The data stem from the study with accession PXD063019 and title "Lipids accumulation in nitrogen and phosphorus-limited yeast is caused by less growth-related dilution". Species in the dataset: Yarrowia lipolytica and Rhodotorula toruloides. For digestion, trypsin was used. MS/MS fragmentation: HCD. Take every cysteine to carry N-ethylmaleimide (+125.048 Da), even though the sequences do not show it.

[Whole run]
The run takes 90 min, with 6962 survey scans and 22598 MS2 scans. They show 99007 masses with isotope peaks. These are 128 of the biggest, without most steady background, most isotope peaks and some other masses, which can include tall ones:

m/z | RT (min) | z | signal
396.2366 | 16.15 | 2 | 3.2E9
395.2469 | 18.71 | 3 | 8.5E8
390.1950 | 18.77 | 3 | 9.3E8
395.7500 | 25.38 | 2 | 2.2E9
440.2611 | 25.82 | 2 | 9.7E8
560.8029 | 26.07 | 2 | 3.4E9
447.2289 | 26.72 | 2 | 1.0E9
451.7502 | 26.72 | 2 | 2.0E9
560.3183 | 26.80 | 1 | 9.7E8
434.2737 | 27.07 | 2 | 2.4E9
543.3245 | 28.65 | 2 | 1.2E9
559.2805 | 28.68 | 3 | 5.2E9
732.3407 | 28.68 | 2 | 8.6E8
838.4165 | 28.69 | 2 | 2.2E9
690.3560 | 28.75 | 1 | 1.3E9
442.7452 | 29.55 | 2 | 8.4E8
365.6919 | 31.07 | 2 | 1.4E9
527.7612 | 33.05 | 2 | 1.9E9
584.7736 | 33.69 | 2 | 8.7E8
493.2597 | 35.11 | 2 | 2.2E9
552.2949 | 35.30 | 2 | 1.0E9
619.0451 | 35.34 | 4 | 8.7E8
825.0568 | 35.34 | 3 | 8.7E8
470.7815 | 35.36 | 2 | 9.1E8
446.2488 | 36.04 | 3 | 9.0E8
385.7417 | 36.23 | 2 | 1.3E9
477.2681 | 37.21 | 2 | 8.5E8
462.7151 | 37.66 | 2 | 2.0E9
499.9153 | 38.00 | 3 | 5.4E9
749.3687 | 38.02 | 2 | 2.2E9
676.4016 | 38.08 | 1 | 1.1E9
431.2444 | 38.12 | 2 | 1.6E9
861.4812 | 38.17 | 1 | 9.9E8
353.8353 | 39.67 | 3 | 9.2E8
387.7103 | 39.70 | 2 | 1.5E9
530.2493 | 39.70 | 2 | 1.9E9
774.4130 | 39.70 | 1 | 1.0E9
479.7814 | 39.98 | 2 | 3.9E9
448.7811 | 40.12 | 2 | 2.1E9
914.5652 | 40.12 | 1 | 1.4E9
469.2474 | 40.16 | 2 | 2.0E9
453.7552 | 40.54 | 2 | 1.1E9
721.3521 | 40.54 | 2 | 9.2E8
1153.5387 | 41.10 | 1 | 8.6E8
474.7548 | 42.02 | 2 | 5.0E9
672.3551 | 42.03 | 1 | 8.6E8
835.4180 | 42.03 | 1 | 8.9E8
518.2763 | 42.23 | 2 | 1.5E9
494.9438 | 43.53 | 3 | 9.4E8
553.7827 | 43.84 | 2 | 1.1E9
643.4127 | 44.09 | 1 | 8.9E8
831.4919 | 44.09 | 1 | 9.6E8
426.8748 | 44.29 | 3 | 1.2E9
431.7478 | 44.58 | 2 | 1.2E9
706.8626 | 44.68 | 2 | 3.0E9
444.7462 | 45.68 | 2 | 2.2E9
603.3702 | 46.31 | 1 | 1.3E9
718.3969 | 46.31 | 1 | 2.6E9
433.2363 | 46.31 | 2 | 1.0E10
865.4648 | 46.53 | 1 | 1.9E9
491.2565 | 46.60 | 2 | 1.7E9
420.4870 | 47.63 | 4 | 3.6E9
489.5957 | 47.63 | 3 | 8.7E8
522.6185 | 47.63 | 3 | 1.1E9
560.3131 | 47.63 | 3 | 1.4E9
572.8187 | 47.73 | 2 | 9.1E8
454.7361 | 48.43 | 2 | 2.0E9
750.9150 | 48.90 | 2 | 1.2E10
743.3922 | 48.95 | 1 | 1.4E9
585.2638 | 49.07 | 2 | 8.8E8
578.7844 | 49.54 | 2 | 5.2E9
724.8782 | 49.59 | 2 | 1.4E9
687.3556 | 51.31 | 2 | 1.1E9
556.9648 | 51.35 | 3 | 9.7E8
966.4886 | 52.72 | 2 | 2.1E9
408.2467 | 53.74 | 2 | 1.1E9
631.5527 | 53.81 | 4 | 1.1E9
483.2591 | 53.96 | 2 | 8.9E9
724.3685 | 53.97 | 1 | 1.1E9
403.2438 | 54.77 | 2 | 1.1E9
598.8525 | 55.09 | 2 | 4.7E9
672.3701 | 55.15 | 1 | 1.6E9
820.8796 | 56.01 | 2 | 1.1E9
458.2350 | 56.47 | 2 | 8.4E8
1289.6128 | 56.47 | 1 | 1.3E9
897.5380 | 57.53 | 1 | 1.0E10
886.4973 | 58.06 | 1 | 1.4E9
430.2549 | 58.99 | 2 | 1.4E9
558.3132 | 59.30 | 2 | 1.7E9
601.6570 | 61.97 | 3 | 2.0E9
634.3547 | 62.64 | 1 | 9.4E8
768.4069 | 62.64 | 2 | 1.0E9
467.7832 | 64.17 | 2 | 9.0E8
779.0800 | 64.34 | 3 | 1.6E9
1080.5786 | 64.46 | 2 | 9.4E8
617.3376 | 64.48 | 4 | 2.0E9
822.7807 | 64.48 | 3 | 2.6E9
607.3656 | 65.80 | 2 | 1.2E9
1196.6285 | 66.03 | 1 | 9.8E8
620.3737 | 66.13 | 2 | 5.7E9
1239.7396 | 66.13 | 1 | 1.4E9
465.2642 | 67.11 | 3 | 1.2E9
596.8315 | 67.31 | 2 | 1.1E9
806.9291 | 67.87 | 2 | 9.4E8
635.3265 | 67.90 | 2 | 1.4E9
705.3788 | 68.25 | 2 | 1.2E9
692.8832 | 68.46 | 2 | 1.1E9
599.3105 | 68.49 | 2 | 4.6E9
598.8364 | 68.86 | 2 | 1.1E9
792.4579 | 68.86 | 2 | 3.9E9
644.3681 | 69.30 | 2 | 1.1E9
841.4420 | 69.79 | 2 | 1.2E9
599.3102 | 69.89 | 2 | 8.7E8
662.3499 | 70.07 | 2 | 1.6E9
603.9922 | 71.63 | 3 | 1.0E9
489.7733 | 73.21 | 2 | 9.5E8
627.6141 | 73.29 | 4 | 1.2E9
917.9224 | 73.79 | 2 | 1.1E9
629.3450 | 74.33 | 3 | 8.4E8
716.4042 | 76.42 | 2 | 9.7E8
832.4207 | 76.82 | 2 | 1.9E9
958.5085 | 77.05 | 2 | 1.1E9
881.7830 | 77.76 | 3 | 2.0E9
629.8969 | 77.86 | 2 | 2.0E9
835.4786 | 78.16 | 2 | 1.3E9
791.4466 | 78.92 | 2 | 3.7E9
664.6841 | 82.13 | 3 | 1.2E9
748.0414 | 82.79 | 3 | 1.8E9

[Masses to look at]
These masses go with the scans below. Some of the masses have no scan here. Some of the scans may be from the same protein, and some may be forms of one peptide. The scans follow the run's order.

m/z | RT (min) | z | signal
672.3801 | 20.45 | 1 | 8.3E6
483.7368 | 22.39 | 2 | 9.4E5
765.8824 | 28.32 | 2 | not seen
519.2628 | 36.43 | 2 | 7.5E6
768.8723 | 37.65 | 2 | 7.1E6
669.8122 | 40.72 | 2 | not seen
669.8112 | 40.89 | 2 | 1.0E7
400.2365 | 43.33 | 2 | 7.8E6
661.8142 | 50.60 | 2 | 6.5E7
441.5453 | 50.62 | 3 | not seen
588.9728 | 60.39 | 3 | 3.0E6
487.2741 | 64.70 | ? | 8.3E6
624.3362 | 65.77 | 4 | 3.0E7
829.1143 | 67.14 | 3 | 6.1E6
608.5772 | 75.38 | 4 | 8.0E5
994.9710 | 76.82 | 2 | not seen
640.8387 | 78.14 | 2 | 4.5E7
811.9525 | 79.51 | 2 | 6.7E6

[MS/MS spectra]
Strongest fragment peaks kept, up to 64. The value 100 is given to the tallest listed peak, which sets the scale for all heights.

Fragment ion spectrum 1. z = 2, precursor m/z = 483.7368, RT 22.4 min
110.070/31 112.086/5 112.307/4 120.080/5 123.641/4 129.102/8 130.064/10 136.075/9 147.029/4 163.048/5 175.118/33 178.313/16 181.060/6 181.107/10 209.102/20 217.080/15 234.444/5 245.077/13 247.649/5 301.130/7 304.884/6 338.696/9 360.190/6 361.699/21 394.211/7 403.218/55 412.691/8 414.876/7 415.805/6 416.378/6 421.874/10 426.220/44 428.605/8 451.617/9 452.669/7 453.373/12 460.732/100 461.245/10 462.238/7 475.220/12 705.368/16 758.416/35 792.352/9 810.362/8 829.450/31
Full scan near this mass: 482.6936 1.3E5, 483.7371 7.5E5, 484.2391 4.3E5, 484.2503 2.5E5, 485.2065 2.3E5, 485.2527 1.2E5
ID: unassigned

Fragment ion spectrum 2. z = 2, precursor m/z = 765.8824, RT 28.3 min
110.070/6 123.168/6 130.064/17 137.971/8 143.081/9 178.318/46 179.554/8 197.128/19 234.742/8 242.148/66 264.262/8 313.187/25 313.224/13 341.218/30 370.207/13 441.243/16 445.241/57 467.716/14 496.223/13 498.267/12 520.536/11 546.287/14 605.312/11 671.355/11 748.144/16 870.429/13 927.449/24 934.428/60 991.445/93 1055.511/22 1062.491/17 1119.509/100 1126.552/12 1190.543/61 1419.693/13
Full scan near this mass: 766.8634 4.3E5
ID: AAVVAGAGPGSM(ox)TPGSGK
Conf.: 99%
Competing matches: none close
Explained peaks: b2 at 143.081; b3 at 242.148; a4 at 313.224; b4 at 341.218; y5 at 445.241; y10^2 at 467.716; y11^2 at 496.223; y6 at 546.287; y10-64 at 870.429; y11-64 at 927.449; y10 at 934.428; y11 at 991.445; y13-64 at 1055.511; y12 at 1062.491; y13 at 1119.509; y14-64 at 1126.552; y14 at 1190.543

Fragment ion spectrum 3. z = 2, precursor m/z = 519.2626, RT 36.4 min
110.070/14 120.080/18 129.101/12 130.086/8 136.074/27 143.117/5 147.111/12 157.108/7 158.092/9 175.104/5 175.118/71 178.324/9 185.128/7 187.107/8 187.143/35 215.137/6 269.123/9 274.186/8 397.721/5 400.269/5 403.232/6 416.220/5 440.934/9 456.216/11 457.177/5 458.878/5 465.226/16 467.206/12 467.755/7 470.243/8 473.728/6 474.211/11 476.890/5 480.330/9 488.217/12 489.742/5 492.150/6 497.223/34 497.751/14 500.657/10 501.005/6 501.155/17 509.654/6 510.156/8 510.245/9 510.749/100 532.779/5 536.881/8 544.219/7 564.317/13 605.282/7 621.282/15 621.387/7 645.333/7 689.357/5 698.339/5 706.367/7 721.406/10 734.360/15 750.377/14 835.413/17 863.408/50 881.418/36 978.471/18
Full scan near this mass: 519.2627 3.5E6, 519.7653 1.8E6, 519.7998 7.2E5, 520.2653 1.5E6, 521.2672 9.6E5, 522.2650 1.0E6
ID: RMGEFLER
Conf.: 99%
Competing matches: none close
Explained peaks: immonium F at 120.080; y1-18 at 157.108; y1-17 at 158.092; y1 at 175.118; b4-17 at 457.177; b4 at 474.211; p-17^2 at 510.749; y4 at 564.317; b5 at 621.282; a6 at 706.367; b6 at 734.360; y6 at 750.377; a7 at 835.413; b7 at 863.408; y7 at 881.418

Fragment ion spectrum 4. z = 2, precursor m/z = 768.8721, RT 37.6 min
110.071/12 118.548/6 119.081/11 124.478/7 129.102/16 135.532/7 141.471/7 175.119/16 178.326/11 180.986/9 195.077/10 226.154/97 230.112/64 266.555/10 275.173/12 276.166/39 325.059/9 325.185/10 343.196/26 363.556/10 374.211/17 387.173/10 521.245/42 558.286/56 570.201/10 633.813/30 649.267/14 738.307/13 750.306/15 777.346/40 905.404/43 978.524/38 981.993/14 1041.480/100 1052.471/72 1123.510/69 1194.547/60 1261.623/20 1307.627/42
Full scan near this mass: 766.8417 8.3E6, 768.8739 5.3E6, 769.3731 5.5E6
ID: TQLAAFQGSSGDAQR
Conf.: 99%
Competing matches: none close
Explained peaks: y1 at 175.119; b2 at 230.112; b3-18 at 325.185; b3 at 343.196; y3 at 374.211; y8 at 777.346; y9 at 905.404; y10 at 1052.471; y11 at 1123.510; y12 at 1194.547; y13 at 1307.627

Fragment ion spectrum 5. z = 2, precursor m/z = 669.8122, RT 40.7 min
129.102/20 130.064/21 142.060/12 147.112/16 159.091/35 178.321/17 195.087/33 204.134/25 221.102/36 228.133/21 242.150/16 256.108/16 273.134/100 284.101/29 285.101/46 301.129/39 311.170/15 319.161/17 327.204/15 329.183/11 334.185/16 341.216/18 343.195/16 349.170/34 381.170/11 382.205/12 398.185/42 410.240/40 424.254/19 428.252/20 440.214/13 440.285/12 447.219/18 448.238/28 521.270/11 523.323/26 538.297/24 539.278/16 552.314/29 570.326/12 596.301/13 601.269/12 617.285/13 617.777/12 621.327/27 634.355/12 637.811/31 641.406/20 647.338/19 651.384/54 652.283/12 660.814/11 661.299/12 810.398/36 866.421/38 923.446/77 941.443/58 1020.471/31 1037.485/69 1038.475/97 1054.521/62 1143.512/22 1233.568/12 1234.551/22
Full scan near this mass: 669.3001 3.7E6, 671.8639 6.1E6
ID: M(ox)HLMYSLGADGK
Conf.: 99%
Competing matches: none close
Explained peaks: y1-18 at 129.102; y1 at 147.112; y2 at 204.134; b2-64 at 221.102; LGA internal at 242.150; b2 at 285.101; y3 at 319.161; SLGA internal at 329.183; b3-64 at 334.185; b3 at 398.185; y5 at 447.219; p-64^2 at 637.811; y7 at 647.338; p-17^2 at 661.299; y8 at 810.398; y9 at 941.443; b9 at 1020.471; y10 at 1054.521

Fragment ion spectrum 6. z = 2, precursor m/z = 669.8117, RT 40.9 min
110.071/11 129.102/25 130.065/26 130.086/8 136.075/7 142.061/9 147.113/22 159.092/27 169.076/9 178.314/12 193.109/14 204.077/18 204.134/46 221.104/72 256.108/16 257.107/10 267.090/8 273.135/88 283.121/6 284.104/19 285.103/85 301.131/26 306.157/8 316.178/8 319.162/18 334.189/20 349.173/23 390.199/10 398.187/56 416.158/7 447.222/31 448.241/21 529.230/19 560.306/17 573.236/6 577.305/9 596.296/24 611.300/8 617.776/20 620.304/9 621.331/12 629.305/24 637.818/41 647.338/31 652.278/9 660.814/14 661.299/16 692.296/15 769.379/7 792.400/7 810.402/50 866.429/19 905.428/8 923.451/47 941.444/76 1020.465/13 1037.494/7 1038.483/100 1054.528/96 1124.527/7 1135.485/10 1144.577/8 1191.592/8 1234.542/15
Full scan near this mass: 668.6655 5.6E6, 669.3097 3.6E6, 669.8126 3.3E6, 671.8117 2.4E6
Same precursor as scan 5 and at about the same time. Shared peaks include that scan's y1, y2, y3, y5, y7, y8, y9 and y10.
ID: M(ox)HLMYSLGADGK
Conf.: 99%
Competing matches: none close
Explained peaks: immonium H at 110.071; y1-18 at 129.102; y1-17 at 130.086; immonium Y at 136.075; y1 at 147.113; y2 at 204.134; b2-64 at 221.104; a2 at 257.107; b2-18 at 267.090; b2 at 285.103; y3 at 319.162; b3-64 at 334.189; y4 at 390.199; b3 at 398.187; y5 at 447.222; b4 at 529.230; y6 at 560.306; y11^2 at 596.296; p-64^2 at 637.818; y7 at 647.338; p-18^2 at 660.814; p-17^2 at 661.299; b5 at 692.296; y8 at 810.402; y9 at 941.444; b9 at 1020.465; y10-17 at 1037.494; y10 at 1054.528; b10 at 1135.485; y11 at 1191.592

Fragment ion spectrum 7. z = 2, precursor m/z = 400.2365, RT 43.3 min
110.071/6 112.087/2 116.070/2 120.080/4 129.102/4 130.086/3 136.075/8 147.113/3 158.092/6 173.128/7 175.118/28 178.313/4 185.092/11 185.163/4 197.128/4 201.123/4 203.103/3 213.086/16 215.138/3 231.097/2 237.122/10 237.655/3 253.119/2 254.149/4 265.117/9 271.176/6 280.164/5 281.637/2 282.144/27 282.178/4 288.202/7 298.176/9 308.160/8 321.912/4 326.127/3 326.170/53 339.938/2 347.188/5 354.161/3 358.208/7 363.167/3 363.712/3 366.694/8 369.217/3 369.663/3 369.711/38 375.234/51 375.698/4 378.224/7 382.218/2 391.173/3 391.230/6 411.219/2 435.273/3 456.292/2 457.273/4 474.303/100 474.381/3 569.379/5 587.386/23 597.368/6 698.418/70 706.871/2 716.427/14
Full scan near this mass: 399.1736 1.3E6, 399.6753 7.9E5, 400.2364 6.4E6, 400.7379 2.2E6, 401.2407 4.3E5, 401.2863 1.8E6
ID: DPLVSIR
Conf.: 85%
Competing matches: none close
Explained peaks: immonium R-17 at 112.087; y1-17 at 158.092; SI-28 internal at 173.128; y1 at 175.118; a2 at 185.092; SI internal at 201.123; b2 at 213.086; y4^2 at 237.655; y2-17 at 271.176; y2 at 288.202; a3 at 298.176; b3-18 at 308.160; b3 at 326.170; y3-17 at 358.208; y3 at 375.234; p-18^2 at 391.230; y4-18 at 456.292; y4-17 at 457.273; y4 at 474.303; y5-18 at 569.379; y5 at 587.386

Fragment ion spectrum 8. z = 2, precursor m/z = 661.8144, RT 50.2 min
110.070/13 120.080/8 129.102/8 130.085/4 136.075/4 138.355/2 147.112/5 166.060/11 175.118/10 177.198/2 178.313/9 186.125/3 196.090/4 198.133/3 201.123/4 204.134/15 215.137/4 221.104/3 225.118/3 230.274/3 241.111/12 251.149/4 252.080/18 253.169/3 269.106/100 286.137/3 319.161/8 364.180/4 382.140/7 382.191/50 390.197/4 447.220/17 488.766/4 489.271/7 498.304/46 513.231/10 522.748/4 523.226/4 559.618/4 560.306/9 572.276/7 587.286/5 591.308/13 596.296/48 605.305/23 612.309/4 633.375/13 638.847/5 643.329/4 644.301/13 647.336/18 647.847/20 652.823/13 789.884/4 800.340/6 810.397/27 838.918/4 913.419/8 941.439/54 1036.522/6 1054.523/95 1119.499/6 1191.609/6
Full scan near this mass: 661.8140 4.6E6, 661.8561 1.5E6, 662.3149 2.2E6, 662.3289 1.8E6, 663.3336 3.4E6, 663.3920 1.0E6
Compared with scan 6, this peptide measures about 15.99 Da lighter. Shared peaks include scan 6's y4, y5, y6, y7, y8, y9, y10 and y11^2. Shifted by that mass: scan 6's b2 to 269.106, b3 to 382.191, b4 to 513.231, b10 to 1119.499.
ID: MHLMYSLGADGK
Conf.: 99%
Competing matches: none close
Explained peaks: immonium H at 110.070; y1-18 at 129.102; y1-17 at 130.085; immonium Y at 136.075; y1 at 147.112; y2-18 at 186.125; SL internal at 201.123; y2 at 204.134; a2 at 241.111; HL internal at 251.149; b2 at 269.106; y3 at 319.161; b3-18 at 364.180; MYS internal at 382.140; b3 at 382.191; y4 at 390.197; y5 at 447.220; b4 at 513.231; y6 at 560.306; y11-18^2 at 587.286; y11^2 at 596.296; y7 at 647.336; y8 at 810.397; y9 at 941.439; y10-18 at 1036.522; y10 at 1054.523; b10 at 1119.499

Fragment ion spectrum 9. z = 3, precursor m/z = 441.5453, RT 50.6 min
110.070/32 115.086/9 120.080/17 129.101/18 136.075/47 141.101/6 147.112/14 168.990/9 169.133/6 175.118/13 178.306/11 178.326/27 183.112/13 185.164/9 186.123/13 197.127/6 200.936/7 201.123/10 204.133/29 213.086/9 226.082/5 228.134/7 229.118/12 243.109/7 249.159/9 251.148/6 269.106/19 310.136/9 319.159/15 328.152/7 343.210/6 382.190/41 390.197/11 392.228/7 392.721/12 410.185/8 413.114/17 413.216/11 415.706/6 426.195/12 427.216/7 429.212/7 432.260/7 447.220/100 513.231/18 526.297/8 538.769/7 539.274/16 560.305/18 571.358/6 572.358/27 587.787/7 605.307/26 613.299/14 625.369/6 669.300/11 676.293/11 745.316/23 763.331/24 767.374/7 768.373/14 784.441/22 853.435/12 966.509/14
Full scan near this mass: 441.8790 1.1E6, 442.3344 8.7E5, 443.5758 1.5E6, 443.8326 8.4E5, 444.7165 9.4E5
The same neutral mass as scan 8, in a different charge state and at about the same time. The peaks in common include scan 8's b3, b4, y1, y2, y3, y4, y5 and y6.
ID: MHLMYSLGADGK
Conf.: 99%
Competing matches: none close
Explained peaks: immonium H at 110.070; y1-18 at 129.101; immonium Y at 136.075; y1 at 147.112; SL-18 internal at 183.112; y2-18 at 186.123; SL internal at 201.123; y2 at 204.133; HL internal at 251.148; b2 at 269.106; y3 at 319.159; b3 at 382.190; y4 at 390.197; y5-18 at 429.212; y5 at 447.220; b4 at 513.231; y6 at 560.305; y11-17^2 at 587.787; b5 at 676.293; b6-18 at 745.316; b6 at 763.331

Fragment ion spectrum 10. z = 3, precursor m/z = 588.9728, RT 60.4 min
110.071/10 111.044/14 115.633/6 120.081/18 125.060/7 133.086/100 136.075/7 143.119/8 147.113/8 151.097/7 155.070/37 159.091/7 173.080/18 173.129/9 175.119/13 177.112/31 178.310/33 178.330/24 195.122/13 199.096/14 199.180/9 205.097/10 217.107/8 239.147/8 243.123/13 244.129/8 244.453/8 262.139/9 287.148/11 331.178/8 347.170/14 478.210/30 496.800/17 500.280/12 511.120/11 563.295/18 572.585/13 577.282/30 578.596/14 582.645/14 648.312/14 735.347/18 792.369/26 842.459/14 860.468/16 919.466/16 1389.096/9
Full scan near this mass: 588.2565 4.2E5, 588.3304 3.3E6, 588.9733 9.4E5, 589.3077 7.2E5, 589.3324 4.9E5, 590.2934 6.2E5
ID: SLHPQPLSLGSAVMGDR
Conf.: 99%
Competing matches: none close
Explained peaks: immonium H at 110.071; a2 at 173.129; y1 at 175.119; y3 at 347.170; y4 at 478.210; b5 at 563.295; y5 at 577.282; y6 at 648.312; y7 at 735.347; y8 at 792.369; b8-18 at 842.459; b8 at 860.468

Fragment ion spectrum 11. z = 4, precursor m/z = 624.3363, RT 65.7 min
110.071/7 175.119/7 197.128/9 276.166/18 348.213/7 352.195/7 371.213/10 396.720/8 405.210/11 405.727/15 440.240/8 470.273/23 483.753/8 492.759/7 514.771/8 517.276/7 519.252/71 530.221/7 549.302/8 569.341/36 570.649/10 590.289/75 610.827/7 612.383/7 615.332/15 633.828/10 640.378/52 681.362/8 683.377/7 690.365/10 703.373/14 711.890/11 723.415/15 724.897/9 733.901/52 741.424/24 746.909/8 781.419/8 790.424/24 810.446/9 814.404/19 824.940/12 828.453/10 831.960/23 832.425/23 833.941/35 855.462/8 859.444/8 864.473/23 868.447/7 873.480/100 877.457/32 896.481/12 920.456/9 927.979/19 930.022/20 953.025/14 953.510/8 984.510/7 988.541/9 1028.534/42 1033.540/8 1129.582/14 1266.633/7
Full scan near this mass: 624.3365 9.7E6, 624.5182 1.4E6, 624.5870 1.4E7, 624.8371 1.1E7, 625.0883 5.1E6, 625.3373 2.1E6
ID: unknown

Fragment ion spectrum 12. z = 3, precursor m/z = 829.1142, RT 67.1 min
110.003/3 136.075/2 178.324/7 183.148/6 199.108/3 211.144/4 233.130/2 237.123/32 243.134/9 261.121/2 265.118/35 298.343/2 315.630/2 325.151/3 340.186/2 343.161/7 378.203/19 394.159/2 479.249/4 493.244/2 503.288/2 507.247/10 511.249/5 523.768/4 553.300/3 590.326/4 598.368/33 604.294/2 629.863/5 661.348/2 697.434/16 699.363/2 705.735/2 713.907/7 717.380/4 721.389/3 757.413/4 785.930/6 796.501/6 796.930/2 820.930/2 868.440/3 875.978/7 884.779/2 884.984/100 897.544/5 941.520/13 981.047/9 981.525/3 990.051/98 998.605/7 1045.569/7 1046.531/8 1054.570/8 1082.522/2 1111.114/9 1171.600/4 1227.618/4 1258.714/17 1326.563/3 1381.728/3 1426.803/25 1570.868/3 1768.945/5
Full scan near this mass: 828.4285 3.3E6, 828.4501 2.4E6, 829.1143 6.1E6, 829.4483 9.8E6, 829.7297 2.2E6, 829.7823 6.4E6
ID: TYLEPLPTGSPAPYTTVVPTRPK
Conf.: 99%
Competing matches: none close
Explained peaks: immonium Y at 136.075; PL-28 internal at 183.148; PT internal at 199.108; PL internal at 211.144; PY-28 internal at 233.130; a2 at 237.123; LE internal at 243.134; PY internal at 261.121; b2 at 265.118; LEP internal at 340.186; PTGS internal at 343.161; b3 at 378.203; a4 at 479.249; b4 at 507.247; PTGSPA internal at 511.249; PLPTGS internal at 553.300; y5 at 598.368; b5 at 604.294; y11^2 at 629.863; y6 at 697.434; b6-18 at 699.363; y13^2 at 713.907; b6 at 717.380; y14^2 at 757.413; y15^2 at 785.930; y7 at 796.501; y17-18^2 at 875.978; y17^2 at 884.984; y8 at 897.544; y18^2 at 941.520; y19-18^2 at 981.047; y19-17^2 at 981.525; y19^2 at 990.051; y9 at 998.605; y20-18^2 at 1045.569; y20^2 at 1054.570; y21^2 at 1111.114; b12 at 1227.618; y11 at 1258.714; y13 at 1426.803; y15 at 1570.868; y17 at 1768.945

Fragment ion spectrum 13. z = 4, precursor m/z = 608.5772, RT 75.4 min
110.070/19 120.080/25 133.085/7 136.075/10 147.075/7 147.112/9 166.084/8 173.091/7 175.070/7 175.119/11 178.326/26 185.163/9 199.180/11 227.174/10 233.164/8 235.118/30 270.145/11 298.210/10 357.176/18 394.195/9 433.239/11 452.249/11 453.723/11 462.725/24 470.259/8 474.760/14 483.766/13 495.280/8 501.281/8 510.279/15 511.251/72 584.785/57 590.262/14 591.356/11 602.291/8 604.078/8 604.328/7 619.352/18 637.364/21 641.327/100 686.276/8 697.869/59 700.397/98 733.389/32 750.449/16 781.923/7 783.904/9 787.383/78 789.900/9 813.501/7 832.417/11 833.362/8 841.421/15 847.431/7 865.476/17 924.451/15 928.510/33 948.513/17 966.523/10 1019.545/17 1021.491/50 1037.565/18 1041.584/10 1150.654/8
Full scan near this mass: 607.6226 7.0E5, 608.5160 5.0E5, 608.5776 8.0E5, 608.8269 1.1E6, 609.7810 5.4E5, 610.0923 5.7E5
ID: LVHTSVIDTAILFPHPNGGTWR
Conf.: 99%
Competing matches: none close
Explained peaks: immonium H at 110.070; immonium F at 120.080; TA internal at 173.091; y1 at 175.119; a2 at 185.163; IL-28 internal at 199.180; IL internal at 227.174; PH internal at 235.118; AIL internal at 298.210; y7^2 at 394.195; b8^2 at 433.239; y8-18^2 at 453.723; y8^2 at 462.725; b9-18^2 at 474.760; b9^2 at 483.766; b10-18^2 at 510.279; y9^2 at 511.251; y10^2 at 584.785; p-18^4 at 604.078; p-18^4+i at 604.328; b6 at 637.364; y11^2 at 641.327; y12^2 at 697.869; y13^2 at 733.389; b7 at 750.449; y14^2 at 783.904; y7 at 787.383; y15-18^2 at 832.417; y15^2 at 841.421; b8 at 865.476; y8 at 924.451; b17^2 at 928.510; b9-18 at 948.513; b9 at 966.523; b10-18 at 1019.545; y9 at 1021.491; b10 at 1037.565; b11 at 1150.654

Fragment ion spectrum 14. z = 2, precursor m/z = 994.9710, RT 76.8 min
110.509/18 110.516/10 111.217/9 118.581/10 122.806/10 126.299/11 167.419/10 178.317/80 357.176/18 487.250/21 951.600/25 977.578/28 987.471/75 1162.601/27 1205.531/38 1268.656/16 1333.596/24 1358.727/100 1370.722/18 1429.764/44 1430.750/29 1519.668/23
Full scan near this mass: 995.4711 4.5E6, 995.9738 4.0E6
ID: LQDLWQSMPSLDESSPR
Conf.: 90%
Competing matches: none close
Explained peaks: b3 at 357.176; y9 at 987.471; y11 at 1205.531; y12 at 1333.596; y13 at 1519.668

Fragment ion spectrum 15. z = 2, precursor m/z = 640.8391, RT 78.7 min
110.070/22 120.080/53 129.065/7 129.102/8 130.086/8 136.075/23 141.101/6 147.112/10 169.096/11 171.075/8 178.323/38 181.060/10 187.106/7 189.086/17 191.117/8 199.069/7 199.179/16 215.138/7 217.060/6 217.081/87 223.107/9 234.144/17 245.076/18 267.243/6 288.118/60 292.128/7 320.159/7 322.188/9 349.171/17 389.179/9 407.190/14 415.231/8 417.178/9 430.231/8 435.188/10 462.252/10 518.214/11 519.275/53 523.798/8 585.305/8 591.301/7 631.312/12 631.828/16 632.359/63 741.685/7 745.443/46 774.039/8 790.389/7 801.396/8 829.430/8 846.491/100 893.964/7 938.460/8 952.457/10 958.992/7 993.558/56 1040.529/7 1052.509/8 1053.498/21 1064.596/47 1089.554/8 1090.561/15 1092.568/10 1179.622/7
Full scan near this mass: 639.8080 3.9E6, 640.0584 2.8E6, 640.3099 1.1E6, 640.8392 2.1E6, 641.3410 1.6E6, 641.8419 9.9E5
ID: TDAFTILGIDSK
Conf.: 99%
Competing matches: none close
Explained peaks: immonium F at 120.080; y1-18 at 129.102; y1-17 at 130.086; y1 at 147.112; a2 at 189.086; b2-18 at 199.069; TI internal at 215.138; b2 at 217.081; y2 at 234.144; b3 at 288.118; AFT internal at 320.159; y3 at 349.171; a4 at 407.190; y8-17^2 at 415.231; b4-18 at 417.178; b4 at 435.188; y4 at 462.252; y5 at 519.275; y10-18^2 at 523.798; b6-18 at 631.312; p-18^2 at 631.828; y6 at 632.359; y7 at 745.443; y8 at 846.491; y9 at 993.558; y10 at 1064.596; y11 at 1179.622

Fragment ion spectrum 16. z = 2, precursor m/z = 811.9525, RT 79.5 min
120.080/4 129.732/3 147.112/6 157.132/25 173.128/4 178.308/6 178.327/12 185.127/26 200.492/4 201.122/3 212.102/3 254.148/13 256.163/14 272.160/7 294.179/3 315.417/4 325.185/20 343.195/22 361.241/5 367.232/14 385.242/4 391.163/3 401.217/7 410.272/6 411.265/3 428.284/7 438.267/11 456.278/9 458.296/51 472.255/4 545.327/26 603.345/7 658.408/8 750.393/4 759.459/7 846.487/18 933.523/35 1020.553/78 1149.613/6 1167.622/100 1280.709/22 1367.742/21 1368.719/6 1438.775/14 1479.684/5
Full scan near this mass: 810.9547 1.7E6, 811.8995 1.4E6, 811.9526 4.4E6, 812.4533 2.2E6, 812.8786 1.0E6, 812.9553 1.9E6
ID: ALASLFSSSTLSPTLK
Conf.: 99%
Competing matches: none close
Explained peaks: immonium F at 120.080; y1 at 147.112; a2 at 157.132; SL-28 internal at 173.128; b2 at 185.127; SL internal at 201.122; LAS-18 internal at 254.148; b3 at 256.163; LAS internal at 272.160; b4-18 at 325.185; b4 at 343.195; y3 at 361.241; LASL internal at 385.242; a5 at 428.284; b5-18 at 438.267; b5 at 456.278; y4 at 458.296; y5 at 545.327; b6 at 603.345; y6 at 658.408; y7 at 759.459; y8 at 846.487; y9 at 933.523; y10 at 1020.553; y11-18 at 1149.613; y11 at 1167.622; y12 at 1280.709; y13 at 1367.742; y14 at 1438.775

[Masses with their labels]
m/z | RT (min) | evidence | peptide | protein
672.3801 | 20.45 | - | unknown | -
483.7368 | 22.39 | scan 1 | unknown | -
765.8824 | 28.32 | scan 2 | AAVVAGAGPGSM(ox)TPGSGK | Zn(2)-C6 fungal-type domain-containing protein (A0A2T0AAD9)
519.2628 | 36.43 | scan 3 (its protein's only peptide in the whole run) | RMGEFLER | Mannose-6-phosphate isomerase (A0A0K3CJB9) (rests on one peptide)
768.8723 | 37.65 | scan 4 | TQLAAFQGSSGDAQR | BY PROTMAP: gi|342320215|gb|EGU12157.1| Proteophosphoglycan 5 [Rhodotorula glutinis ATCC 204091] (A0A0K3CMY0)
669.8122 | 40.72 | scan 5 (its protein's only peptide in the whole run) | M(ox)HLMYSLGADGK | H/ACA ribonucleoprotein complex subunit NOP10 (A0A0K3CMT5) (rests on one peptide)
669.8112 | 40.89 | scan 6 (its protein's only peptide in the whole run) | M(ox)HLMYSLGADGK | H/ACA ribonucleoprotein complex subunit NOP10 (A0A0K3CMT5) (rests on one peptide)
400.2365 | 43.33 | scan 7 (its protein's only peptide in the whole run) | DPLVSIR | RHTO0S16e03840g1_1 (A0A061BFT9) (rests on one peptide)
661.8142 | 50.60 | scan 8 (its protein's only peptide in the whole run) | MHLMYSLGADGK | H/ACA ribonucleoprotein complex subunit NOP10 (A0A0K3CMT5) (rests on one peptide)
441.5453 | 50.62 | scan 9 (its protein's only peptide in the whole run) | MHLMYSLGADGK | H/ACA ribonucleoprotein complex subunit NOP10 (A0A0K3CMT5) (rests on one peptide)
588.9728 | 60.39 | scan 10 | SLHPQPLSLGSAVMGDR | Transmembrane 9 superfamily member (A0A0K3CAU8)
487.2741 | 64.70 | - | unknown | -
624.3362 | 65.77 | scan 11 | unknown | -
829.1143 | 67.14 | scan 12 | TYLEPLPTGSPAPYTTVVPTRPK | Zn(2)-C6 fungal-type domain-containing protein (A0A2T0AAD9)
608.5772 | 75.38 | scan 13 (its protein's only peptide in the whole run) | LVHTSVIDTAILFPHPNGGTWR | BY PROTMAP: gi|472586307|gb|EMS23835.1| RNA exonuclease 1 [Rhodosporidium toruloides NP11] gi|647397606|emb|CDR40775.1| RHTO0S05e07140g1_1 [Rhodosporidium toruloides] (A0A0K3CN62) (rests on one peptide)
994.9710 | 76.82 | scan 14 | LQDLWQSMPSLDESSPR | BY PROTMAP: gi|342320215|gb|EGU12157.1| Proteophosphoglycan 5 [Rhodotorula glutinis ATCC 204091] (A0A0K3CMY0)
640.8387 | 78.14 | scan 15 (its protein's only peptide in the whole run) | TDAFTILGIDSK | BY PROTMAP: gi|472583530|gb|EMS21163.1| translation Initiation factor eIF-4e-like domain protein [Rhodosporidium toruloides NP11] (A0A0K3C6Y2) (rests on one peptide)
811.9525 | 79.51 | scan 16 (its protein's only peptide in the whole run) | ALASLFSSSTLSPTLK | GDP-Man:Man(3)GlcNAc(2)-PP-Dol alpha-1,2-mannosyltransferase (A0A0K3CMH0) (rests on one peptide)

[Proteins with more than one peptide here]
- Scans 2 and 12: 2 peptides of Zn(2)-C6 fungal-type domain-containing protein (AAT19DRAFT_14005, A0A2T0AAD9). These scans cover residues 67-89 and 313-330 of its 1044 residues.
- Scans 4 and 14: 2 peptides of BY PROTMAP: gi|342320215|gb|EGU12157.1| Proteophosphoglycan 5 [Rhodotorula glutinis ATCC 204091] (FGENESH: predicted gene_11.172, A0A0K3CMY0). These scans cover residues 504-518 and 783-799 of its 1021 residues.